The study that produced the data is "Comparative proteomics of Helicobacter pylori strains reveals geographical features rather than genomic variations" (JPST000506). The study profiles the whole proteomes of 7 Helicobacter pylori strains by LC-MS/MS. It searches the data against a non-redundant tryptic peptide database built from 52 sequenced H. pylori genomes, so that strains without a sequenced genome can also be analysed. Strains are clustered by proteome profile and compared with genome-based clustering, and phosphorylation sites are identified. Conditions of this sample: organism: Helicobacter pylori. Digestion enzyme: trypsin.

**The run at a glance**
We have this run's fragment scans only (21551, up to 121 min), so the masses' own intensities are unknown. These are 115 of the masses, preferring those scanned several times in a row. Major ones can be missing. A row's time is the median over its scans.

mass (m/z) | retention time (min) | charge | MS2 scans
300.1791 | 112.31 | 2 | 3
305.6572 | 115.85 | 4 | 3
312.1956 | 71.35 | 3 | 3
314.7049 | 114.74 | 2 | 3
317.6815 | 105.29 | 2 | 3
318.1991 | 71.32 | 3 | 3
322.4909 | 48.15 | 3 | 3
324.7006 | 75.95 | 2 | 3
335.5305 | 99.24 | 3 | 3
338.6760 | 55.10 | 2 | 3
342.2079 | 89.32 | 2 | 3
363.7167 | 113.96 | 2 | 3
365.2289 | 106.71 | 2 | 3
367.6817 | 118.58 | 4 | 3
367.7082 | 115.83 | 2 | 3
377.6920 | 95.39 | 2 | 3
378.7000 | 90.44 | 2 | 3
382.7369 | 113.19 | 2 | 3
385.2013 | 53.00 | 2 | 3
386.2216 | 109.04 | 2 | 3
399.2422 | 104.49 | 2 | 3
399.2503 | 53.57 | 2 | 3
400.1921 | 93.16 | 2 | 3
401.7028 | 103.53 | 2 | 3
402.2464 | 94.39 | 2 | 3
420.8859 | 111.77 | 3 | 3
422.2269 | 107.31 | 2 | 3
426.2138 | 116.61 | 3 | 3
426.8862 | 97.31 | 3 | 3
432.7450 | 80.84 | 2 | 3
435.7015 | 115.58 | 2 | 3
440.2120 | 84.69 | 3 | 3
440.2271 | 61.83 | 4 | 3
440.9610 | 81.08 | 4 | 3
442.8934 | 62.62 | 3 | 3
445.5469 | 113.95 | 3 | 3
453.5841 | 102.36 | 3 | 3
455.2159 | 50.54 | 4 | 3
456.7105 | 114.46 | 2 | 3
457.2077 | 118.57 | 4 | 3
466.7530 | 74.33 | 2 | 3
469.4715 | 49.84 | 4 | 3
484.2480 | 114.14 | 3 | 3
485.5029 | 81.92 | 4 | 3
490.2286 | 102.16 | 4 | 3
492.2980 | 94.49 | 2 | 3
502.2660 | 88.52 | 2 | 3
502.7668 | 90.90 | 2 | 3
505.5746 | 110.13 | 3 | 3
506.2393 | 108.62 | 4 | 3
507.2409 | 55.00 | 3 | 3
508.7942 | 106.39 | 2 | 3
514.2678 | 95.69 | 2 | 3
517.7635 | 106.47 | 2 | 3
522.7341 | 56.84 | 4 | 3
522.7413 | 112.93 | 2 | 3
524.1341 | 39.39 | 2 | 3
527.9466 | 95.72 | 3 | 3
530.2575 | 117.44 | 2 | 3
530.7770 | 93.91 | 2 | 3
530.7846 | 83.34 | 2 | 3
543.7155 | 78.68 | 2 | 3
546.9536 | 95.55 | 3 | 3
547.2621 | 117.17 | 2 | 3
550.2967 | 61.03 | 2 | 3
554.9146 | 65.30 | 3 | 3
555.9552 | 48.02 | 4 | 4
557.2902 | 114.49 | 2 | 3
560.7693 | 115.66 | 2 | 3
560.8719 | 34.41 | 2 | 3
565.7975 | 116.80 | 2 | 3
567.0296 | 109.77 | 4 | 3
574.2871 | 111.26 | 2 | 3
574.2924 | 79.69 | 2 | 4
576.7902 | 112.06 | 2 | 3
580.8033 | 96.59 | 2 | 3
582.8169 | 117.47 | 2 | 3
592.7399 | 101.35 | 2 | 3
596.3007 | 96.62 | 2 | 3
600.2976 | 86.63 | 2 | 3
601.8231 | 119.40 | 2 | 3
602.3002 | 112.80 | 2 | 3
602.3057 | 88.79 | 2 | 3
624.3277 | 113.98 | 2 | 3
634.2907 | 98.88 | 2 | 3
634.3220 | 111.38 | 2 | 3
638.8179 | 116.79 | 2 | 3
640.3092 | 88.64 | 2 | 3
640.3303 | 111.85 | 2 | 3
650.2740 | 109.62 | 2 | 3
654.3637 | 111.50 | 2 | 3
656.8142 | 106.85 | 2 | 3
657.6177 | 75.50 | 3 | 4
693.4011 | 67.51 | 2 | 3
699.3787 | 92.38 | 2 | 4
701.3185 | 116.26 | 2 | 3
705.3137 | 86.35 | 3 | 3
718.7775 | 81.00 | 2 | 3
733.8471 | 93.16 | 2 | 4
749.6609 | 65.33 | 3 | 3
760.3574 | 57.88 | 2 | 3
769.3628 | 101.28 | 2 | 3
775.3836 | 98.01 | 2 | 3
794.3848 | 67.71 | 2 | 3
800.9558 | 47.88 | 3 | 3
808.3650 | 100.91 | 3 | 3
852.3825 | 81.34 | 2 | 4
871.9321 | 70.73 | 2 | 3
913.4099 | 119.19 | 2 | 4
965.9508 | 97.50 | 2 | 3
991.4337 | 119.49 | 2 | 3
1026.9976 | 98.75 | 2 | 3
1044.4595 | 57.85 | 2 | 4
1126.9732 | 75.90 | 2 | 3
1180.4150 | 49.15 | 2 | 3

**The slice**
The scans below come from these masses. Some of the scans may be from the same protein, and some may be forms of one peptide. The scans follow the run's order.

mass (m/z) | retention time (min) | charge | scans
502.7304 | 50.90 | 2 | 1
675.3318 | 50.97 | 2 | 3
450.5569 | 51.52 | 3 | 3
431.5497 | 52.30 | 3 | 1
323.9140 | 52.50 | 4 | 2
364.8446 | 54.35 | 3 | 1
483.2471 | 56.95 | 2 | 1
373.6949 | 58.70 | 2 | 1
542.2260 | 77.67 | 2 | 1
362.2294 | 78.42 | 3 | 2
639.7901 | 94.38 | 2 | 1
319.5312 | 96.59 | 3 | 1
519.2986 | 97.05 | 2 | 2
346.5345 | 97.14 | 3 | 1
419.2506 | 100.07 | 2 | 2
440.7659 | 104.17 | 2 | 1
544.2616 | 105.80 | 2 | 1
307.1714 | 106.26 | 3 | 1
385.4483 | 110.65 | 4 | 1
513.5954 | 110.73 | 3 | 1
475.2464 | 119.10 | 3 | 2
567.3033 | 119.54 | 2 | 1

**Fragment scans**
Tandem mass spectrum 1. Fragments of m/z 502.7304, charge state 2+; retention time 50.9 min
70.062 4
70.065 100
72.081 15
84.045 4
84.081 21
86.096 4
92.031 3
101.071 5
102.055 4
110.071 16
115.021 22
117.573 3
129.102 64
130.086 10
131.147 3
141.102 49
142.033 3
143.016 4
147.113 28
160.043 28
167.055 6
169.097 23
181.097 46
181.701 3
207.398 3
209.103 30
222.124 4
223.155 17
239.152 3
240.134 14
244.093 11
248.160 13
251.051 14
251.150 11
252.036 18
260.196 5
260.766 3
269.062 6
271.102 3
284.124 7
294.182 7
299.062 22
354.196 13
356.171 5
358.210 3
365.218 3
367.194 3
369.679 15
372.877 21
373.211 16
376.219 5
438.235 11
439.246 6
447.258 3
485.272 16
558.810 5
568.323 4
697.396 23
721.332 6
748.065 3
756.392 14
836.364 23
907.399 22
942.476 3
Peak annotations: 147.11 y(1) +K, 248.16 y(2) +T, 376.22 y(3) +Q, 721.33 y(6) +SEE, 836.36 y(7) +D, 907.40 y(8) +A, 169.10 b(2) +PA, 284.12 b(3) +D, 129.10 y(1)-H2O, 130.09 y(1)-NH3, 358.21 y(3)-H2O, 141.10 a(2), 70.07 immonium P, 84.05 immonium E-H2O, 84.08 immonium K-NH3, 101.07 immonium Q, 102.06 immonium E
First choice: PADSEEQTK
Confidence: high

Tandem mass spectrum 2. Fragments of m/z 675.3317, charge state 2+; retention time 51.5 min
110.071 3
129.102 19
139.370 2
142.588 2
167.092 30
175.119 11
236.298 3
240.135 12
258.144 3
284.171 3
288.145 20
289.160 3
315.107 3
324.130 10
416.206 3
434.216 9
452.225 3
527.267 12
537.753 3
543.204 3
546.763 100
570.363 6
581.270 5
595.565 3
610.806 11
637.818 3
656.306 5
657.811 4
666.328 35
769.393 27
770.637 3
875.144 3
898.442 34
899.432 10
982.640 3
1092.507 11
Peak annotations: 175.12 y(1) +R, 289.16 y(2) +N, 527.27 y(4) +TH, 656.31 y(5) +E, 769.39 y(6) +L, 898.44 y(7) +E, 1092.51 y(8) +H[Carbamidomethyl], 546.76 y(8) 2+, 610.81 y(9) 2+ +K, 258.14 b(2) +EK, 452.23 b(3) +H[Carbamidomethyl], 581.27 b(4) +E, 537.75 y(8)-H2O 2+, 240.14 b(2)-H2O, 434.22 b(3)-H2O, 666.33 parent-H2O 2+, 324.13 int. H[Carbamidomethyl]E, 110.07 immonium H
First choice: EKH[Carbamidomethyl]ELETHNR
Confidence: fairly high

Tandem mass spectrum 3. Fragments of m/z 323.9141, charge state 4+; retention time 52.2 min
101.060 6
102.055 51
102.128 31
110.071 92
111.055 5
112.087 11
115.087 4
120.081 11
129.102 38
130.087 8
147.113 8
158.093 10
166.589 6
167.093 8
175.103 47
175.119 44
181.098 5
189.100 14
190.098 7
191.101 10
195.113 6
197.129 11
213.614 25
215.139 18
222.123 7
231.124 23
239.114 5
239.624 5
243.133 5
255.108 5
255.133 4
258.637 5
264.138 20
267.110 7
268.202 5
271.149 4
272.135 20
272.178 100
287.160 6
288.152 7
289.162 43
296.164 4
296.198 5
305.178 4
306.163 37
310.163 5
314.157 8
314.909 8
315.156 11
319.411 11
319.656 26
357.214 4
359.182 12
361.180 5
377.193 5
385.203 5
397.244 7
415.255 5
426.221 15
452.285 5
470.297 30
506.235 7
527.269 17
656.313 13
Compared with scan 2, this peptide measures about 57.02 Da lighter. Recurring here: that scan's y(1), y(2), y(4) and y(5).
Peak annotations: 175.12 y(1) +R, 289.16 y(2) +N, 426.22 y(3) +H, 213.61 y(3) 2+, 527.27 y(4) +T, 264.14 y(4) 2+, 656.31 y(5) +E, 385.20 y(6) 2+ +L, 158.09 y(1)-NH3, 271.15 y(2)-H2O, 272.14 y(2)-NH3, 255.13 y(4)-H2O 2+, 377.19 b(3)-H2O, 189.10 b(3)-H2O 2+, 506.24 b(4)-H2O, 310.16 b(5)-H2O 2+, 102.06 a(1), 319.41 parent-H2O 4+, 319.66 parent-NH3 4+, 215.14 int. EL-CO, 239.11 int. TH, 243.13 int. EL, 267.11 int. HE, 110.07 immonium H, 112.09 immonium R-NH3
First choice: EKHELETHNR
Confidence: high

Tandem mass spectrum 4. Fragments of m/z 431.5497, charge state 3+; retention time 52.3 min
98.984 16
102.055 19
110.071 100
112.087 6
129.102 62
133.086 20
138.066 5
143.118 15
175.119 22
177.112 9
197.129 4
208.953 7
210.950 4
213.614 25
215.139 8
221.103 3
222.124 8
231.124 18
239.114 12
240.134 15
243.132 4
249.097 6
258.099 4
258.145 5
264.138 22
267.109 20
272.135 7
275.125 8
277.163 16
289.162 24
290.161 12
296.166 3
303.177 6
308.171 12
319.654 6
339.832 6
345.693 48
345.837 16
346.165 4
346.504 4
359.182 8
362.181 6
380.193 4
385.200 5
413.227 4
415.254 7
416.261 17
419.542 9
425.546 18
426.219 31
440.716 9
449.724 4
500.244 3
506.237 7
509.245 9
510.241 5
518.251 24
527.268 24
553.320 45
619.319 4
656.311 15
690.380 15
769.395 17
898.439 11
The same neutral mass as scan 3, in a different charge state and at about the same time. The peaks in common include that scan's y(1), y(2), y(3), y(3) 2+, y(4), y(4) 2+, y(5) and y(6) 2+.
Peak annotations: 175.12 y(1) +R, 289.16 y(2) +N, 426.22 y(3) +H, 213.61 y(3) 2+, 527.27 y(4) +T, 264.14 y(4) 2+, 656.31 y(5) +E, 769.40 y(6) +L, 385.20 y(6) 2+, 898.44 y(7) +E, 449.72 y(7) 2+, 518.25 y(8) 2+ +H, 345.84 y(8) 3+, 258.15 b(2) +EK, 272.14 y(2)-NH3, 510.24 y(4)-NH3, 319.65 y(5)-H2O 2+, 440.72 y(7)-H2O 2+, 509.25 y(8)-H2O 2+, 240.13 b(2)-H2O, 506.24 b(4)-H2O, 619.32 b(5)-H2O, 102.06 a(1), 425.55 parent-H2O 3+, 215.14 int. EL-CO, 221.10 int. TH-H2O, 239.11 int. TH, 243.13 int. EL, 249.10 int. HE-H2O, 267.11 int. HE, 362.18 int. HEL-H2O, 380.19 int. HEL, 110.07 immonium H, 112.09 immonium R-NH3
First choice: EKHELETHNR
Confidence: high

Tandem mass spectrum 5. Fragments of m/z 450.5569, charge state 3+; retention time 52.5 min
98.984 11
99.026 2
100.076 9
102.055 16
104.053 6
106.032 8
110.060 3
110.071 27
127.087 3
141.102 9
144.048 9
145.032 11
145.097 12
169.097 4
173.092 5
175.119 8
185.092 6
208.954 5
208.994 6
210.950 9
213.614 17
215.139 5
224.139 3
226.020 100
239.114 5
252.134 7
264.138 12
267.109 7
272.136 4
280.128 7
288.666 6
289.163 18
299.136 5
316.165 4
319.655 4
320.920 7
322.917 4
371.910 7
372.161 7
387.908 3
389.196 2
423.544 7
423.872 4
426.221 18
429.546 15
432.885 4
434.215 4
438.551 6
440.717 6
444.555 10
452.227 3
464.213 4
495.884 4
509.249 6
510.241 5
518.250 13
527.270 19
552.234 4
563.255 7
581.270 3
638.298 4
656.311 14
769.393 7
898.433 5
Peak annotations: 175.12 y(1) +R, 289.16 y(2) +N, 426.22 y(3) +H, 213.61 y(3) 2+, 527.27 y(4) +T, 264.14 y(4) 2+, 656.31 y(5) +E, 769.39 y(6) +L, 898.43 y(7) +E, 518.25 y(8) 2+ +H, 452.23 b(3) +[Carbamidomethyl]-EKH, 581.27 b(4) +E, 272.14 y(2)-NH3, 510.24 y(4)-NH3, 638.30 y(5)-H2O, 319.66 y(5)-H2O 2+, 440.72 y(7)-H2O 2+, 434.22 b(3)-H2O, 563.26 b(4)-H2O, 444.56 parent-H2O 3+, 102.06 immonium E, 110.07 immonium H
First choice: [Carbamidomethyl]-EKHELETHNR
Confidence: low
Competing matches: EK[Carbamidomethyl]HELETHNR, very low; E[Carbamidomethyl]KHELETHNR, very low
The doubt is over which residue is modified.

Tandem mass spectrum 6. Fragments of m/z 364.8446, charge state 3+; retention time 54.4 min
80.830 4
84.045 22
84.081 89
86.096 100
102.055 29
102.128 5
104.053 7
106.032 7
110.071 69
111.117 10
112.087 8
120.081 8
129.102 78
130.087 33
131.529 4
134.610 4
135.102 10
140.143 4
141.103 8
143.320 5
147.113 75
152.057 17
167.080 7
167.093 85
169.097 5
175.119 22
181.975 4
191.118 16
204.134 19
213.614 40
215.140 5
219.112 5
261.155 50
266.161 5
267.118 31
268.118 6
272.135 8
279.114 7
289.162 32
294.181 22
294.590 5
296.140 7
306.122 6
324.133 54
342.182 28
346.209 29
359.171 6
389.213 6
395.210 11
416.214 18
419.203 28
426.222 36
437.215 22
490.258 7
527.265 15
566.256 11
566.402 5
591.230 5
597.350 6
Peak annotations: 175.12 y(1) +R, 289.16 y(2) +N, 426.22 y(3) +H, 213.61 y(3) 2+, 527.27 y(4) +T, 324.13 b(2) +H[Carbamidomethyl]E, 437.22 b(3) +L, 219.11 b(3) 2+, 566.26 b(4) +E, 272.14 y(2)-NH3, 306.12 b(2)-H2O, 419.20 b(3)-H2O, 167.09 a(1), 296.14 a(2), 359.17 parent-NH3 3+, 84.05 immonium E-H2O, 86.10 immonium L/I, 102.06 immonium E, 110.07 immonium H, 112.09 immonium R-NH3
First choice: H[Carbamidomethyl]ELETHNR
Confidence: very low
Competing matches: [Carbamidomethyl]-HELETHNR, very low; HE[Carbamidomethyl]LETHNR, very low
The doubt is over which residue is modified.

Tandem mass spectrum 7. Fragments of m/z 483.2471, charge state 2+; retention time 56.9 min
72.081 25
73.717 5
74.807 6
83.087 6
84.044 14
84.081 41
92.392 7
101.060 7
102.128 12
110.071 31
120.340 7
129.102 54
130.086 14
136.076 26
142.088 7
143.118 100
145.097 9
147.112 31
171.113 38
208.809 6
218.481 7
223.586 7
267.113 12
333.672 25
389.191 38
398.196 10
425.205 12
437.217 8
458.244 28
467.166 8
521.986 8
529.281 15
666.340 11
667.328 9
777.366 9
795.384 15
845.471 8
Peak annotations: -
First choice: none found

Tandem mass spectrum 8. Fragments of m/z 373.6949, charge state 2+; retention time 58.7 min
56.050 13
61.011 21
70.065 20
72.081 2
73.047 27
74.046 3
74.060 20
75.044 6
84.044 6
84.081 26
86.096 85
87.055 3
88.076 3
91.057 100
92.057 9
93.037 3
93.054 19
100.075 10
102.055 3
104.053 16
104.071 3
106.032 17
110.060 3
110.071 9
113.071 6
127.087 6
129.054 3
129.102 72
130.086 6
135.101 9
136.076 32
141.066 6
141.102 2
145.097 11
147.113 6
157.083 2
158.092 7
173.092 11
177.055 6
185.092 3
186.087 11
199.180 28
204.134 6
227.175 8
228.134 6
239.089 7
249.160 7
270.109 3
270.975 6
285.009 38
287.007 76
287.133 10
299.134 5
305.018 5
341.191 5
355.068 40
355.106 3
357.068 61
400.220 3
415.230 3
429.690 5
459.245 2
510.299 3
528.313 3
Peak annotations: -
First choice: none found

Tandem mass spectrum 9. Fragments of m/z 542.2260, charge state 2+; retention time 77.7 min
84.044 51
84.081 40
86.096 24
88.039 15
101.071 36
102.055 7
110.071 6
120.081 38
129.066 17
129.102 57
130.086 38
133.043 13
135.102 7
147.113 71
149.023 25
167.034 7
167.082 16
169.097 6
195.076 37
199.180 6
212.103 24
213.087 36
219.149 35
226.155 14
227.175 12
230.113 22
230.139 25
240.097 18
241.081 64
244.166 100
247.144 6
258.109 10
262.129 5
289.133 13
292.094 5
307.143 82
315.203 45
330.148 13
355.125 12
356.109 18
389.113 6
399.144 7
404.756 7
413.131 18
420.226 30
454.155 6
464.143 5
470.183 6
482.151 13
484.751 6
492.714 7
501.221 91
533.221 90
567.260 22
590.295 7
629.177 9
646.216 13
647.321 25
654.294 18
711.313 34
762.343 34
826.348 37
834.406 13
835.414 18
Peak annotations: 147.11 y(1) +K, 307.14 y(2) +C[Carbamidomethyl], 420.23 y(3) +L, 567.26 y(4) +M[Oxidation], 654.29 y(5) +S, 711.31 y(6) +G, 826.35 y(7) +D, 258.11 b(2) +QE, 129.10 y(1)-H2O, 130.09 y(1)-NH3, 289.13 y(2)-H2O, 590.30 y(5)-CH4SO, 647.32 y(6)-CH4SO, 762.34 y(7)-CH4SO, 240.10 b(2)-H2O, 241.08 b(2)-NH3, 355.13 b(3)-H2O, 356.11 b(3)-NH3, 413.13 b(4)-NH3, 646.22 b(6)-H2O, 101.07 a(1), 230.11 a(2), 533.22 parent-H2O 2+, 292.09 int. GSM[Oxidation], 84.04 immonium E-H2O, 84.08 immonium K-NH3, 86.10 immonium L/I, 88.04 immonium D, 102.06 immonium E, 133.04 immonium C(cam)
First choice: QEDGSM[Oxidation]LC[Carbamidomethyl]K
Confidence: high

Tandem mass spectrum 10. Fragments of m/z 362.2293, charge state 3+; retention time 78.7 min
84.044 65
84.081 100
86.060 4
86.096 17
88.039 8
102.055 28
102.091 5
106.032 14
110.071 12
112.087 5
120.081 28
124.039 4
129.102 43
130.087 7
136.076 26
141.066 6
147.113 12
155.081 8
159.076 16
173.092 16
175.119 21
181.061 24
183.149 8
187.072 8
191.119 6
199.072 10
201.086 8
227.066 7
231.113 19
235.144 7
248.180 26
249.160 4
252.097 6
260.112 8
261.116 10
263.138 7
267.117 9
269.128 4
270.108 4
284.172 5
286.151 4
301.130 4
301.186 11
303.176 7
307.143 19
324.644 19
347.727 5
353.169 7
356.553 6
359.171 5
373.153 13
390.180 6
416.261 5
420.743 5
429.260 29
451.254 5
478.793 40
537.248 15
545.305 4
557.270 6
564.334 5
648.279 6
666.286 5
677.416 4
Peak annotations: 175.12 y(1) +R, 347.73 y(5) 2+, 429.26 y(6) 2+ +Y, 478.79 y(7) 2+ +V, 451.25 y(3)-NH3, 564.33 y(4)-NH3, 677.42 y(5)-NH3, 420.74 y(6)-NH3 2+, 356.55 parent-NH3 3+, 84.08 immonium K-NH3, 86.10 immonium L/I, 110.07 immonium H, 112.09 immonium R-NH3, 136.08 immonium Y
First choice: KVYLIHRR
Confidence: high

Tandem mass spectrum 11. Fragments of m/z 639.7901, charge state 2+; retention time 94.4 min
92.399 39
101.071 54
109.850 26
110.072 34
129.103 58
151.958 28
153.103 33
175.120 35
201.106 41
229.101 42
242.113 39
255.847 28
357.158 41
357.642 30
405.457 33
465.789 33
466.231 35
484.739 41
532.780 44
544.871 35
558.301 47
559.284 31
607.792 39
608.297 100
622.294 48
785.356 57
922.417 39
Peak annotations: 175.12 y(1) +R, 622.29 y(6), 785.36 y(7) +Y, 922.42 y(8) +H, 229.10 b(2) +PM, 357.16 b(3) +Q, 558.30 y(6)-CH4SO, 201.11 a(2), 607.79 parent-CH4SO 2+, 101.07 immonium Q, 110.07 immonium H
First choice: PMQHYSM[Oxidation]GGVR
Confidence: high

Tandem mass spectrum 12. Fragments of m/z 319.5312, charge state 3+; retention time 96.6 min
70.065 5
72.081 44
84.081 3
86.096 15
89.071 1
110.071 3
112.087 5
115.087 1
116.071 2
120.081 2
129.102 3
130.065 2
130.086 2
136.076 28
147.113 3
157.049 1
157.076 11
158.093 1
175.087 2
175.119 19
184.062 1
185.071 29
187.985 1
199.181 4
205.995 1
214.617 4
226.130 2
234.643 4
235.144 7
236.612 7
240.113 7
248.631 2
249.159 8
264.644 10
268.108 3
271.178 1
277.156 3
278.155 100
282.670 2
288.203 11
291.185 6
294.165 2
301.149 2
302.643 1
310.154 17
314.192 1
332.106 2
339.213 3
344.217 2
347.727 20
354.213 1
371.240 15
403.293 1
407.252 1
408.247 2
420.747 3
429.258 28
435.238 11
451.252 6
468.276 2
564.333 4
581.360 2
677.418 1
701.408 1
Compared with scan 10, this peptide measures about 128.09 Da lighter. The peaks in common include that scan's y(1), y(5) 2+ and y(6) 2+.
Peak annotations: 175.12 y(1) +R, 468.28 y(3) +HR, 234.64 y(3) 2+, 581.36 y(4) +I, 291.19 y(4) 2+, 347.73 y(5) 2+ +L, 429.26 y(6) 2+ +Y, 158.09 y(1)-NH3, 314.19 y(2)-NH3, 451.25 y(3)-NH3, 226.13 y(3)-NH3 2+, 564.33 y(4)-NH3, 282.67 y(4)-NH3 2+, 677.42 y(5)-NH3, 339.21 y(5)-NH3 2+, 420.75 y(6)-NH3 2+, 235.14 a(2), 249.16 int. YL-CO, 277.16 int. YL, 294.17 int. HR, 407.25 int. IHR, 72.08 immonium V, 86.10 immonium L/I, 110.07 immonium H, 112.09 immonium R-NH3, 136.08 immonium Y
First choice: VYLIHRR
Confidence: high

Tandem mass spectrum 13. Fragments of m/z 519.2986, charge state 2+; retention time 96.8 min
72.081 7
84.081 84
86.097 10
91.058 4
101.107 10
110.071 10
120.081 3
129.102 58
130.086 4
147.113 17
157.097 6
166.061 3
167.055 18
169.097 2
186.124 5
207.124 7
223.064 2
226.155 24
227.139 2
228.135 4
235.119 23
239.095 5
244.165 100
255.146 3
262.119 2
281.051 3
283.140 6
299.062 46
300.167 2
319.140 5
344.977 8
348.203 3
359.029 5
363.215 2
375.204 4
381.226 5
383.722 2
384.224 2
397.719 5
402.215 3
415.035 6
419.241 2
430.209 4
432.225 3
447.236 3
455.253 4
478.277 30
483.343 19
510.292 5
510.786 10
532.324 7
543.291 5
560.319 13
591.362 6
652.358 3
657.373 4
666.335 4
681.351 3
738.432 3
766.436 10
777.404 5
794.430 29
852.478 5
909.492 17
Peak annotations: 147.11 y(1) +K, 244.17 y(2) +P, 381.23 y(3) +H, 478.28 y(4) +P, 591.36 y(5) +I, 738.43 y(6) +F, 852.48 y(7) +N, 909.49 y(8) +G, 455.25 y(8) 2+, 186.12 b(2) +KG, 300.17 b(3) +N, 447.24 b(4) +F, 560.32 b(5) +I, 657.37 b(6) +P, 794.43 b(7) +H, 397.72 b(7) 2+, 129.10 y(1)-H2O, 130.09 y(1)-NH3, 226.16 y(2)-H2O, 227.14 y(2)-NH3, 363.22 y(3)-H2O, 169.10 b(2)-NH3, 283.14 b(3)-NH3, 430.21 b(4)-NH3, 543.29 b(5)-NH3, 777.40 b(7)-NH3, 101.11 a(1), 419.24 a(4), 532.32 a(5), 766.44 a(7), 510.29 parent-H2O 2+, 510.79 parent-NH3 2+, 207.12 int. PH-CO, 235.12 int. PH, 262.12 int. NF, 319.14 int. GNF, 348.20 int. IPH, 375.20 int. NFI, 432.23 int. GNFI, 84.08 immonium K-NH3, 86.10 immonium L/I, 110.07 immonium H, 120.08 immonium F
First choice: KGNFIPHPK
Confidence: high

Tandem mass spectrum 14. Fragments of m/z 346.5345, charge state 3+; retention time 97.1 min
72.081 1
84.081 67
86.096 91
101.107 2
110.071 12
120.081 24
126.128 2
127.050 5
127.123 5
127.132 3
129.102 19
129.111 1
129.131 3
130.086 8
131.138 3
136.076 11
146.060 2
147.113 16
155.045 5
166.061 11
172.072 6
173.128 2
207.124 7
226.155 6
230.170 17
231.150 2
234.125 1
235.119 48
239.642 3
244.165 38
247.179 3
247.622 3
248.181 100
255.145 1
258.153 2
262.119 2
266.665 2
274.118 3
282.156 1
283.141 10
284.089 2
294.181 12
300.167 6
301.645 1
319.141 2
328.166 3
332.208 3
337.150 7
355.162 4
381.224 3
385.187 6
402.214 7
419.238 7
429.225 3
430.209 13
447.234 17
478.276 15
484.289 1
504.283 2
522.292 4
The same neutral mass as scan 13, at another charge and at about the same time. Recurring here: that scan's b(3), b(4), y(1), y(2), y(3) and y(4).
Peak annotations: 147.11 y(1) +K, 244.17 y(2) +P, 381.22 y(3) +H, 478.28 y(4) +P, 239.64 y(4) 2+, 300.17 b(3) +KGN, 447.23 b(4) +F, 129.10 y(1)-H2O, 130.09 y(1)-NH3, 226.16 y(2)-H2O, 282.16 b(3)-H2O, 283.14 b(3)-NH3, 429.23 b(4)-H2O, 430.21 b(4)-NH3, 101.11 a(1), 419.24 a(4), 319.14 int. GNF, 84.08 immonium K-NH3, 86.10 immonium L/I, 110.07 immonium H, 120.08 immonium F
First choice: KGNFIPHPK
Confidence: high

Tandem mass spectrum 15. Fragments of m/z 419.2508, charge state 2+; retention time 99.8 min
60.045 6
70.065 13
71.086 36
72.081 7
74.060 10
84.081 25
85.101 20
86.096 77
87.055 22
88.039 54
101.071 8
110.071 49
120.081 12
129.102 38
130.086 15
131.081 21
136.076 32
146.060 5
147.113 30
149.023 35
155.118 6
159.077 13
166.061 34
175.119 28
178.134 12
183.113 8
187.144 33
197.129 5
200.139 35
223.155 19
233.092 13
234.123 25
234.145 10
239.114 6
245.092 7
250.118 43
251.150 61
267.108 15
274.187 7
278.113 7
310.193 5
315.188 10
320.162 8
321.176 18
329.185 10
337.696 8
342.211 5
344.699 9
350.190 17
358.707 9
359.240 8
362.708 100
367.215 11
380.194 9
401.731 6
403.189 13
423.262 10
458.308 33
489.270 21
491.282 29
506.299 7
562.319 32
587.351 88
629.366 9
Peak annotations: 175.12 y(1) +R, 359.24 y(3) +LA, 458.31 y(4) +V, 587.35 y(5) +E, 362.71 y(6) 2+ +H, 251.15 b(2) +LH, 380.19 b(3) +E, 342.21 y(3)-NH3, 223.16 a(2), 72.08 immonium V, 86.10 immonium L/I, 110.07 immonium H
First choice: LHEVLAR
Confidence: high

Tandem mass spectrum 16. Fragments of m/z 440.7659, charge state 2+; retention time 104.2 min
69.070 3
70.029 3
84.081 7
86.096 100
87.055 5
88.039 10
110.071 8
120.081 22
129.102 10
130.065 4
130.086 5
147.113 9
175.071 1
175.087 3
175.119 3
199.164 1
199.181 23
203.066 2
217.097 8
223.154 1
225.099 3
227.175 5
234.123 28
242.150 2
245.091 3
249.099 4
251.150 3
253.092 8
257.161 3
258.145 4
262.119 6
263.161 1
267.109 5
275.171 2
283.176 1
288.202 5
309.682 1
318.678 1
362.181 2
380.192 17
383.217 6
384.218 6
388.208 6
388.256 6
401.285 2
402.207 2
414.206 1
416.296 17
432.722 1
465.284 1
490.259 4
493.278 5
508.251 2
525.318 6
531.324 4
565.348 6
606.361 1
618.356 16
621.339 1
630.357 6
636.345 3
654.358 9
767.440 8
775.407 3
Peak annotations: 147.11 y(1) +K, 275.17 y(2) +Q, 388.26 y(3) +I, 525.32 y(4) +H, 263.16 y(4) 2+, 654.36 y(5) +E, 767.44 y(6) +L, 227.18 b(2) +IL, 493.28 b(4) +EH, 606.36 b(5) +I, 129.10 y(1)-H2O, 130.09 y(1)-NH3, 257.16 y(2)-H2O, 258.15 y(2)-NH3, 636.35 y(5)-H2O, 318.68 y(5)-H2O 2+, 199.18 a(2), 465.28 a(4), 223.15 int. HI-CO, 242.15 int. IQ, 249.10 int. EH-H2O, 251.15 int. HI, 267.11 int. EH, 362.18 int. LEH-H2O, 380.19 int. LEH, 508.25 int. EHIQ, 84.08 immonium K-NH3, 86.10 immonium L/I, 110.07 immonium H
First choice: ILEHIQK
Confidence: medium
Competing matches: LLEHIQK, very low
Leucine and isoleucine cannot be told apart here.

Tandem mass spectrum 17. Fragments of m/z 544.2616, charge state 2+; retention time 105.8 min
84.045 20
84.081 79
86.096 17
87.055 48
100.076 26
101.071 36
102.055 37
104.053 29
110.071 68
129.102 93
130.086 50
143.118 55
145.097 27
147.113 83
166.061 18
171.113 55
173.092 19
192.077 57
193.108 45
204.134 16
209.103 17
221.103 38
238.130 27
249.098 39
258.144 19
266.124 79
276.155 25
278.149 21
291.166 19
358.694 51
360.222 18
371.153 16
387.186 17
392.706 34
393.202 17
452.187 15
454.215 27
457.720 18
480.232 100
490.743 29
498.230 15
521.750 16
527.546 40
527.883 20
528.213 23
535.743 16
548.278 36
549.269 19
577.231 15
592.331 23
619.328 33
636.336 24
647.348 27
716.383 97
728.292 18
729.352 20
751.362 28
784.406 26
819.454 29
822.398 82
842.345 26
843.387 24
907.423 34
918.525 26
Peak annotations: 147.11 y(1) +K, 360.22 y(3) +NV, 636.34 y(5) +FE, 751.36 y(6) +D, 822.40 y(7) +A, 480.23 y(8) 2+ +H, 266.12 b(2) +[Carbamidomethyl]-AH, 452.19 b(4) +AD, 728.29 b(6) +FE, 842.35 b(7) +N, 129.10 y(1)-H2O, 130.09 y(1)-NH3, 101.07 a(1), 238.13 a(2), 535.74 parent-NH3 2+, 84.05 immonium E-H2O, 84.08 immonium K-NH3, 87.06 immonium N, 102.06 immonium E, 110.07 immonium H
First choice: [Carbamidomethyl]-AHADFENVK
Confidence: medium
Competing matches: AH[Carbamidomethyl]ADFENVK, very low
The doubt is over which residue is modified.

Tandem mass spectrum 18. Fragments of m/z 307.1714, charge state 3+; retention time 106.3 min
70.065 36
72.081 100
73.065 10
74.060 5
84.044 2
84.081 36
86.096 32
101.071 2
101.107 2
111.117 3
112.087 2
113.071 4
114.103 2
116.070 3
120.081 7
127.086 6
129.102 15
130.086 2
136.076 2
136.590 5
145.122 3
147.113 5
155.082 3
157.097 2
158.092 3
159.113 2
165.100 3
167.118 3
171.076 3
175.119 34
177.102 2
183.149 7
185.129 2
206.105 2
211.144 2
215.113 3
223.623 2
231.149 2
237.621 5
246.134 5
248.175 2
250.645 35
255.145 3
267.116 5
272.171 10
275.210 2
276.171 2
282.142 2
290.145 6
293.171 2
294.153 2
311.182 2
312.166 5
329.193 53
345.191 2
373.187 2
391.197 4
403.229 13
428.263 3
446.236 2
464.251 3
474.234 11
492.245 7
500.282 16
Peak annotations: 175.12 y(1) +R, 272.17 y(2) +P, 136.59 y(2) 2+, 329.19 y(3) +G, 165.10 y(3) 2+, 428.26 y(4) +V, 276.17 b(2) +KF, 391.20 b(3) +D, 492.25 b(4) +T, 158.09 y(1)-NH3, 255.15 y(2)-NH3, 311.18 y(3)-H2O, 312.17 y(3)-NH3, 373.19 b(3)-H2O, 474.23 b(4)-H2O, 237.62 b(4)-H2O 2+, 101.11 a(1), 248.18 a(2), 464.25 a(4), 127.09 int. GP-CO, 129.10 int. VG-CO, 155.08 int. GP, 157.10 int. VG, 70.07 immonium P, 72.08 immonium V, 74.06 immonium T, 84.08 immonium K-NH3, 112.09 immonium R-NH3, 120.08 immonium F
First choice: KFDTVGPR
Confidence: high

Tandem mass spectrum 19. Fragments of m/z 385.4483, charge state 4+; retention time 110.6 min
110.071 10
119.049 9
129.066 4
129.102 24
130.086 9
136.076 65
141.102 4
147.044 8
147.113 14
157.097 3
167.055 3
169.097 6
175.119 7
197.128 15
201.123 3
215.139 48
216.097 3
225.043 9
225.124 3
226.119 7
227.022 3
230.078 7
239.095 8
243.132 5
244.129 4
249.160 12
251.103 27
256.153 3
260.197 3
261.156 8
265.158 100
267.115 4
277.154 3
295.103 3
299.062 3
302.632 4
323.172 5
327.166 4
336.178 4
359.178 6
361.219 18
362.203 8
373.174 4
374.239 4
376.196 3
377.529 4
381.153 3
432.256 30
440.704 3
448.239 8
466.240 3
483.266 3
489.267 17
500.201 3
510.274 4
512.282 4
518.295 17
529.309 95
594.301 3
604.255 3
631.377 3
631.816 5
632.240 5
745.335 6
Peak annotations: 147.11 y(1) +K, 261.16 y(2) +N, 362.20 y(3) +T, 518.30 y(5) +GV, 631.38 y(6) +I, 510.27 y(9) 2+ +HNH, 631.82 y(11) 2+ +DQ, 277.15 b(2) +YI, 129.10 y(1)-H2O, 130.09 y(1)-NH3, 244.13 y(2)-NH3, 249.16 a(2), 381.15 int. DQH, 110.07 immonium H, 136.08 immonium Y
First choice: YIDQHNHIGVTNK
Confidence: high

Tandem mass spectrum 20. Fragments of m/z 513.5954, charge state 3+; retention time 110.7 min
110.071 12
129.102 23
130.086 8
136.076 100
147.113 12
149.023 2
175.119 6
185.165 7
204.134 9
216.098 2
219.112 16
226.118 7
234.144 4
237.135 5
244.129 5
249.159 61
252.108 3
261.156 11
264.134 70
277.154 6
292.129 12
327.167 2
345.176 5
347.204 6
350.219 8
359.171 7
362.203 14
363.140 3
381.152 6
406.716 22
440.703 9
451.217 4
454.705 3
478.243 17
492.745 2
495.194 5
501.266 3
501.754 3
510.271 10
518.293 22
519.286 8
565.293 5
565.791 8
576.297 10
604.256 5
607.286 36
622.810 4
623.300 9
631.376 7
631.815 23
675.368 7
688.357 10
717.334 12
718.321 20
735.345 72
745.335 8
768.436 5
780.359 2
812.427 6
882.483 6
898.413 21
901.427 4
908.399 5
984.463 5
Same neutral mass as scan 19, at another charge and at about the same time. Recurring here: scan 19's b(2), y(1), y(2), y(3), y(5), y(6), y(9) 2+ and y(11) 2+.
Peak annotations: 147.11 y(1) +K, 261.16 y(2) +N, 362.20 y(3) +T, 518.29 y(5) +GV, 631.38 y(6) +I, 768.44 y(7) +H, 882.48 y(8) +N, 510.27 y(9) 2+ +H, 631.82 y(11) 2+ +DQ, 688.36 y(12) 2+ +I, 277.15 b(2) +YI, 908.40 b(7), 454.71 b(7) 2+, 129.10 y(1)-H2O, 130.09 y(1)-NH3, 244.13 y(2)-NH3, 345.18 y(3)-NH3, 501.27 y(5)-NH3, 501.75 y(9)-NH3 2+, 565.29 y(10)-H2O 2+, 565.79 y(10)-NH3 2+, 622.81 y(11)-H2O 2+, 623.30 y(11)-NH3 2+, 249.16 a(2), 216.10 int. TN, 252.11 int. HN, 381.15 int. DQH, 495.19 int. DQHN, 110.07 immonium H, 136.08 immonium Y
First choice: YIDQHNHIGVTNK
Confidence: high

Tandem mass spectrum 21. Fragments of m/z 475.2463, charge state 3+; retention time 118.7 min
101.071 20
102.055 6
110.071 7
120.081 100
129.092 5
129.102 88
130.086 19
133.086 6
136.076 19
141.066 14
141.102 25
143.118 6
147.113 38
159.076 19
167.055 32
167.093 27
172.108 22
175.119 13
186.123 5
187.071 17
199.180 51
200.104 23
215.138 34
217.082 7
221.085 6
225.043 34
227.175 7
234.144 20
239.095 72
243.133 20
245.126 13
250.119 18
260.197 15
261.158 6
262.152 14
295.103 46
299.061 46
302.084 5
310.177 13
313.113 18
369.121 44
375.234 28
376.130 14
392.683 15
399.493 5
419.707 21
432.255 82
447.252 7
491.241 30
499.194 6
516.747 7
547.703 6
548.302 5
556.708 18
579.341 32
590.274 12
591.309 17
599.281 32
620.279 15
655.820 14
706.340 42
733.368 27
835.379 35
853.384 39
Peak annotations: 147.11 y(1) +K, 853.38 y(6), 491.24 y(7) 2+ +K, 599.28 y(9) 2+ +TD, 655.82 y(10) 2+ +I, 227.18 b(2) +II, 129.10 y(1)-H2O, 130.09 y(1)-NH3, 835.38 y(6)-H2O, 590.27 y(9)-H2O 2+, 199.18 a(2), 102.06 immonium E, 110.07 immonium H, 136.08 immonium Y
First choice: IITDKGEYYH[Carbamidomethyl]K
Confidence: low
Competing matches: IITDKGE[Carbamidomethyl]YYHK, very low
The doubt is over which residue is modified.

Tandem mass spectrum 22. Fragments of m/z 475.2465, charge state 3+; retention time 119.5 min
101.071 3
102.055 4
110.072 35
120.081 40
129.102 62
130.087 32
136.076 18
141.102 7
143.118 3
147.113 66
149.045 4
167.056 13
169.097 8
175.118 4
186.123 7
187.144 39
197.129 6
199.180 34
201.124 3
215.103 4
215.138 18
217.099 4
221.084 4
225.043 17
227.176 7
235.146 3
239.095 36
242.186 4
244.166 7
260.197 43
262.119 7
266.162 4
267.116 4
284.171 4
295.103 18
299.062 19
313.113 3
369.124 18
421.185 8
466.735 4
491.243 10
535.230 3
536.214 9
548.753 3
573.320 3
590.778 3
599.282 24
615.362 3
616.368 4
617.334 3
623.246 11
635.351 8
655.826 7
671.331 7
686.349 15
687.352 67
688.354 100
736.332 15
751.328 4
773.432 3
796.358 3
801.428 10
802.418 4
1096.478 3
Peak annotations: 147.11 y(1) +K, 284.17 y(2) +H, 796.36 y(6), 491.24 y(7) 2+ +K[Carbamidomethyl], 548.75 y(8) 2+ +D, 599.28 y(9) 2+ +T, 655.83 y(10) 2+ +I, 227.18 b(2) +II, 129.10 y(1)-H2O, 130.09 y(1)-NH3, 266.16 y(2)-H2O, 590.78 y(9)-NH3 2+, 199.18 a(2), 102.06 immonium E, 110.07 immonium H, 136.08 immonium Y
First choice: IITDK[Carbamidomethyl]GEYYHK
Confidence: low
Competing matches: IITDKGE[Carbamidomethyl]YYHK, very low
The doubt is over which residue is modified.

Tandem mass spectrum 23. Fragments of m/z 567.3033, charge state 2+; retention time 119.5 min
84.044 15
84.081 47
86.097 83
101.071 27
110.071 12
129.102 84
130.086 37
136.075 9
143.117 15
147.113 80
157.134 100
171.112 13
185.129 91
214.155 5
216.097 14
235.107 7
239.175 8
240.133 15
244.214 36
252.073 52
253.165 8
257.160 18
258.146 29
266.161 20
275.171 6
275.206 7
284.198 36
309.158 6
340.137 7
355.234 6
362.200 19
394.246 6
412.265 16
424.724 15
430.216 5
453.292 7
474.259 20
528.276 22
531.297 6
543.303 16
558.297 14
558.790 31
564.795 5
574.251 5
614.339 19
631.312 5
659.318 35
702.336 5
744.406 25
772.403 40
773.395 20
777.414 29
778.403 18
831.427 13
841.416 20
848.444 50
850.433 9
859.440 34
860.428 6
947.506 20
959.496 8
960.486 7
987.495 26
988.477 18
Peak annotations: 147.11 y(1) +K, 275.17 y(2) +Q, 362.20 y(3) +S, 528.28 b(4), 659.32 b(5) +M, 772.40 b(6) +L, 859.44 b(7) +S, 430.22 b(7) 2+, 987.50 b(8) +Q, 129.10 y(1)-H2O, 130.09 y(1)-NH3, 257.16 y(2)-H2O, 258.15 y(2)-NH3, 253.17 b(2)-NH3, 841.42 b(7)-H2O, 744.41 a(6), 959.50 a(8), 558.30 parent-H2O 2+, 558.79 parent-NH3 2+, 84.04 immonium E-H2O, 84.08 immonium K-NH3, 86.10 immonium L/I, 101.07 immonium Q
First choice: IREEMLSQK
Confidence: high

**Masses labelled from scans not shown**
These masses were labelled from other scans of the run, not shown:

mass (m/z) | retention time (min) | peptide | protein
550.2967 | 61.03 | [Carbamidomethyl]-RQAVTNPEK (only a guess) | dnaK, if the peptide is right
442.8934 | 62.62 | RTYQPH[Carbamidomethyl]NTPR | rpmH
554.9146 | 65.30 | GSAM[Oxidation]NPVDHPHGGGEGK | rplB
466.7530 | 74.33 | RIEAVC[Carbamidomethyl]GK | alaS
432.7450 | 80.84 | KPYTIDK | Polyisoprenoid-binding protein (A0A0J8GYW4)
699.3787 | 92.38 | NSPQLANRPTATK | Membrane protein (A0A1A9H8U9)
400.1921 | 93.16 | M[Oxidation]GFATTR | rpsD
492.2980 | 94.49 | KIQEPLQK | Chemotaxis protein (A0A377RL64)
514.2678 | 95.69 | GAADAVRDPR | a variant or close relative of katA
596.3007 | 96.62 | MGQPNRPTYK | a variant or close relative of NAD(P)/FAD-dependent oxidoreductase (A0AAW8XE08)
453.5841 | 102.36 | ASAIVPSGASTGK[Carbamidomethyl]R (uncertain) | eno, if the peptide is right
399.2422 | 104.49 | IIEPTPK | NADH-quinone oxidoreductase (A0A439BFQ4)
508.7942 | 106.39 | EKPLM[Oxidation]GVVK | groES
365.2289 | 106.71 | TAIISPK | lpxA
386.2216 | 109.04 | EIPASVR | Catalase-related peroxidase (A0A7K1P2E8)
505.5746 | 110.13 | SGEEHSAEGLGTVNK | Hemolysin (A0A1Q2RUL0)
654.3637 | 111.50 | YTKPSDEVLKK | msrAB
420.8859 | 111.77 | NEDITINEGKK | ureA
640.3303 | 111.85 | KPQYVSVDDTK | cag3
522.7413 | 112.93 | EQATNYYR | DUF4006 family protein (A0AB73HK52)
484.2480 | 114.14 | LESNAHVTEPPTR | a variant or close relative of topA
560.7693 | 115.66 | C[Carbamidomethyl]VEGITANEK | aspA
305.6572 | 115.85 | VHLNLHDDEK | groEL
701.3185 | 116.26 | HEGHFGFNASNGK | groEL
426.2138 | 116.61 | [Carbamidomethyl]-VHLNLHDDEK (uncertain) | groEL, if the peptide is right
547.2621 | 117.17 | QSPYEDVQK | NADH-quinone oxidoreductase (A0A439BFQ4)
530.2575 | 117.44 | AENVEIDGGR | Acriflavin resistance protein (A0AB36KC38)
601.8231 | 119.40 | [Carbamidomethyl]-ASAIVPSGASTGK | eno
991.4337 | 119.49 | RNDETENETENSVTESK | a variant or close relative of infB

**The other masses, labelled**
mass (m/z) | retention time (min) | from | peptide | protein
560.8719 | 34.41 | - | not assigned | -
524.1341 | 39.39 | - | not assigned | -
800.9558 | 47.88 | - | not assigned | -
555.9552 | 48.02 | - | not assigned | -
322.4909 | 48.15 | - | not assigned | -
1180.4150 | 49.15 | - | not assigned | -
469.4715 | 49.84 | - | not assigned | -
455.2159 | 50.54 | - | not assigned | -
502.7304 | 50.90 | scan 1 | PADSEEQTK | a variant or close relative of frdA
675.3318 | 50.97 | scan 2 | EKH[Carbamidomethyl]ELETHNR | rplF
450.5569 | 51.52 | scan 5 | [Carbamidomethyl]-EKHELETHNR (only a guess) | rplF, if the peptide is right
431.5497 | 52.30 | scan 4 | EKHELETHNR | rplF
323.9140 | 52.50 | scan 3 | EKHELETHNR | rplF
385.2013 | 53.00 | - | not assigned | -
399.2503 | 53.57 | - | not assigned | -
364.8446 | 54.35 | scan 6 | H[Carbamidomethyl]ELETHNR (only a guess) | rplF, if the peptide is right
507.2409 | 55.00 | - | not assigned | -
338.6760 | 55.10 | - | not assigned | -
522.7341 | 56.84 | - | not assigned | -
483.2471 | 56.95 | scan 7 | not assigned | -
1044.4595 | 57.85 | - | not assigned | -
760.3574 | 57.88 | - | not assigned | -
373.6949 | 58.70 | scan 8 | not assigned | -
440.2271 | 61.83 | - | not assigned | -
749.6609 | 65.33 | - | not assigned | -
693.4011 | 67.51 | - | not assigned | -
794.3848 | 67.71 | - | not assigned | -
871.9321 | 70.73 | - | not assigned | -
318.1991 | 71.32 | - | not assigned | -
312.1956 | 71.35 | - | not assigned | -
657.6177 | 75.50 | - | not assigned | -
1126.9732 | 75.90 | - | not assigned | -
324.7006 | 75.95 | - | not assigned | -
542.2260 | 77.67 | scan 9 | QEDGSM[Oxidation]LC[Carbamidomethyl]K | a variant or close relative of trxB
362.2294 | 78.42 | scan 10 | KVYLIHRR | trxB
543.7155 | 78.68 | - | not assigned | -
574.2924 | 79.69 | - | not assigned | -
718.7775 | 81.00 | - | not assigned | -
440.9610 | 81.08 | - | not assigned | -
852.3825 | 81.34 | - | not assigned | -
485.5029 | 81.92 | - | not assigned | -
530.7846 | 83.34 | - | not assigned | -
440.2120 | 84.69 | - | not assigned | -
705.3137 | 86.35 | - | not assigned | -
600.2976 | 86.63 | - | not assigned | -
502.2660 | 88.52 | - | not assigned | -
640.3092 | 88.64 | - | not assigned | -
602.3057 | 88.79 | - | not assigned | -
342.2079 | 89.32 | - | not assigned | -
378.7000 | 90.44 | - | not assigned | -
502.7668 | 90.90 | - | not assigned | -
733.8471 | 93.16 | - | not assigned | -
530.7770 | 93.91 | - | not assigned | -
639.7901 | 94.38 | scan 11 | PMQHYSM[Oxidation]GGVR | frdA
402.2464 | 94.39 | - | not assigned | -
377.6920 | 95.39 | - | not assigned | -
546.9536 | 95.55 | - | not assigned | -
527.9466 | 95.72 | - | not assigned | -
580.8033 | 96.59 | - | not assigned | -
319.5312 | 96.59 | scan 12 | VYLIHRR | trxB
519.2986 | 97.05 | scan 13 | KGNFIPHPK | frdA
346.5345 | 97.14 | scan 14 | KGNFIPHPK | frdA
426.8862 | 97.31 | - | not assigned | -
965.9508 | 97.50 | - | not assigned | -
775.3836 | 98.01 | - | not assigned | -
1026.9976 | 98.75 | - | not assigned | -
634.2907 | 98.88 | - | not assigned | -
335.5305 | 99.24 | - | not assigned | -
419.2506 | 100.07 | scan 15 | LHEVLAR | grpE
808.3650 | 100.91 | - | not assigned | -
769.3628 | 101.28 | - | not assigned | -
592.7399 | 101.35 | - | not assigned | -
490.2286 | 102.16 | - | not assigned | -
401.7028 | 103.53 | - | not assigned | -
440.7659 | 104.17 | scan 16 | ILEHIQK (I or L uncertain) | frdA
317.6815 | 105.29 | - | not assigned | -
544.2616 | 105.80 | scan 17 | [Carbamidomethyl]-AHADFENVK (uncertain) | a variant or close relative of grpE, if the peptide is right
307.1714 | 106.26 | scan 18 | KFDTVGPR | secF
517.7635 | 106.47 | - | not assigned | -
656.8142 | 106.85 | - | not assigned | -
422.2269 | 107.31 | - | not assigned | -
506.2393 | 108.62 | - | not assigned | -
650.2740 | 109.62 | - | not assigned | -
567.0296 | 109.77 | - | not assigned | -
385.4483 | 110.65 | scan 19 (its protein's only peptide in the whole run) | YIDQHNHIGVTNK | Uncharacterized protein (A0A024C2P5) (rests on one peptide)
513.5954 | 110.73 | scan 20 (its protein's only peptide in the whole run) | YIDQHNHIGVTNK | Uncharacterized protein (A0A024C2P5) (rests on one peptide)
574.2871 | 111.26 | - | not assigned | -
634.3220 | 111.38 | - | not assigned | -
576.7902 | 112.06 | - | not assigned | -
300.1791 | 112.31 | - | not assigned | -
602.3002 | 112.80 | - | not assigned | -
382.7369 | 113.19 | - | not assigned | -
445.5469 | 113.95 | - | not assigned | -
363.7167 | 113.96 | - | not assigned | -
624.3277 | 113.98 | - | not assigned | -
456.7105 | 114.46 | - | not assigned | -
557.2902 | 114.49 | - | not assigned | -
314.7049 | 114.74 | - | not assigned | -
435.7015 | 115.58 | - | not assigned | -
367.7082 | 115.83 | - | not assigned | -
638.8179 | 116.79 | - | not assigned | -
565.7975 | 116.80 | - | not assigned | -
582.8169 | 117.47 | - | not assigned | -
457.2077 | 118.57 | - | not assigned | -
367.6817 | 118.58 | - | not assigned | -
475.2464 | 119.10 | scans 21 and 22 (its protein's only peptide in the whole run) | IITDKGEYYH[Carbamidomethyl]K (only a guess) | Uncharacterized protein (A0ABD4B5Y1), if the peptide is right (rests on one peptide)
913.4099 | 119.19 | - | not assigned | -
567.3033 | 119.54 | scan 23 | IREEMLSQK | secF

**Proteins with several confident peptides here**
- Scans 1, 11, 13, 14 and 16: 4 peptides of Fumarate reductase flavoprotein subunit (frdA, O06913) or of its close relatives.
- Scans 9, 10 and 12: 3 peptides of Thioredoxin reductase (trxB, P56431) or of its close relatives.
- Scans 18 and 23: 2 peptides of Protein translocase subunit SecF (secF, Q9ZJ65). These scans cover residues 121-128 and 212-220 of its 323 residues.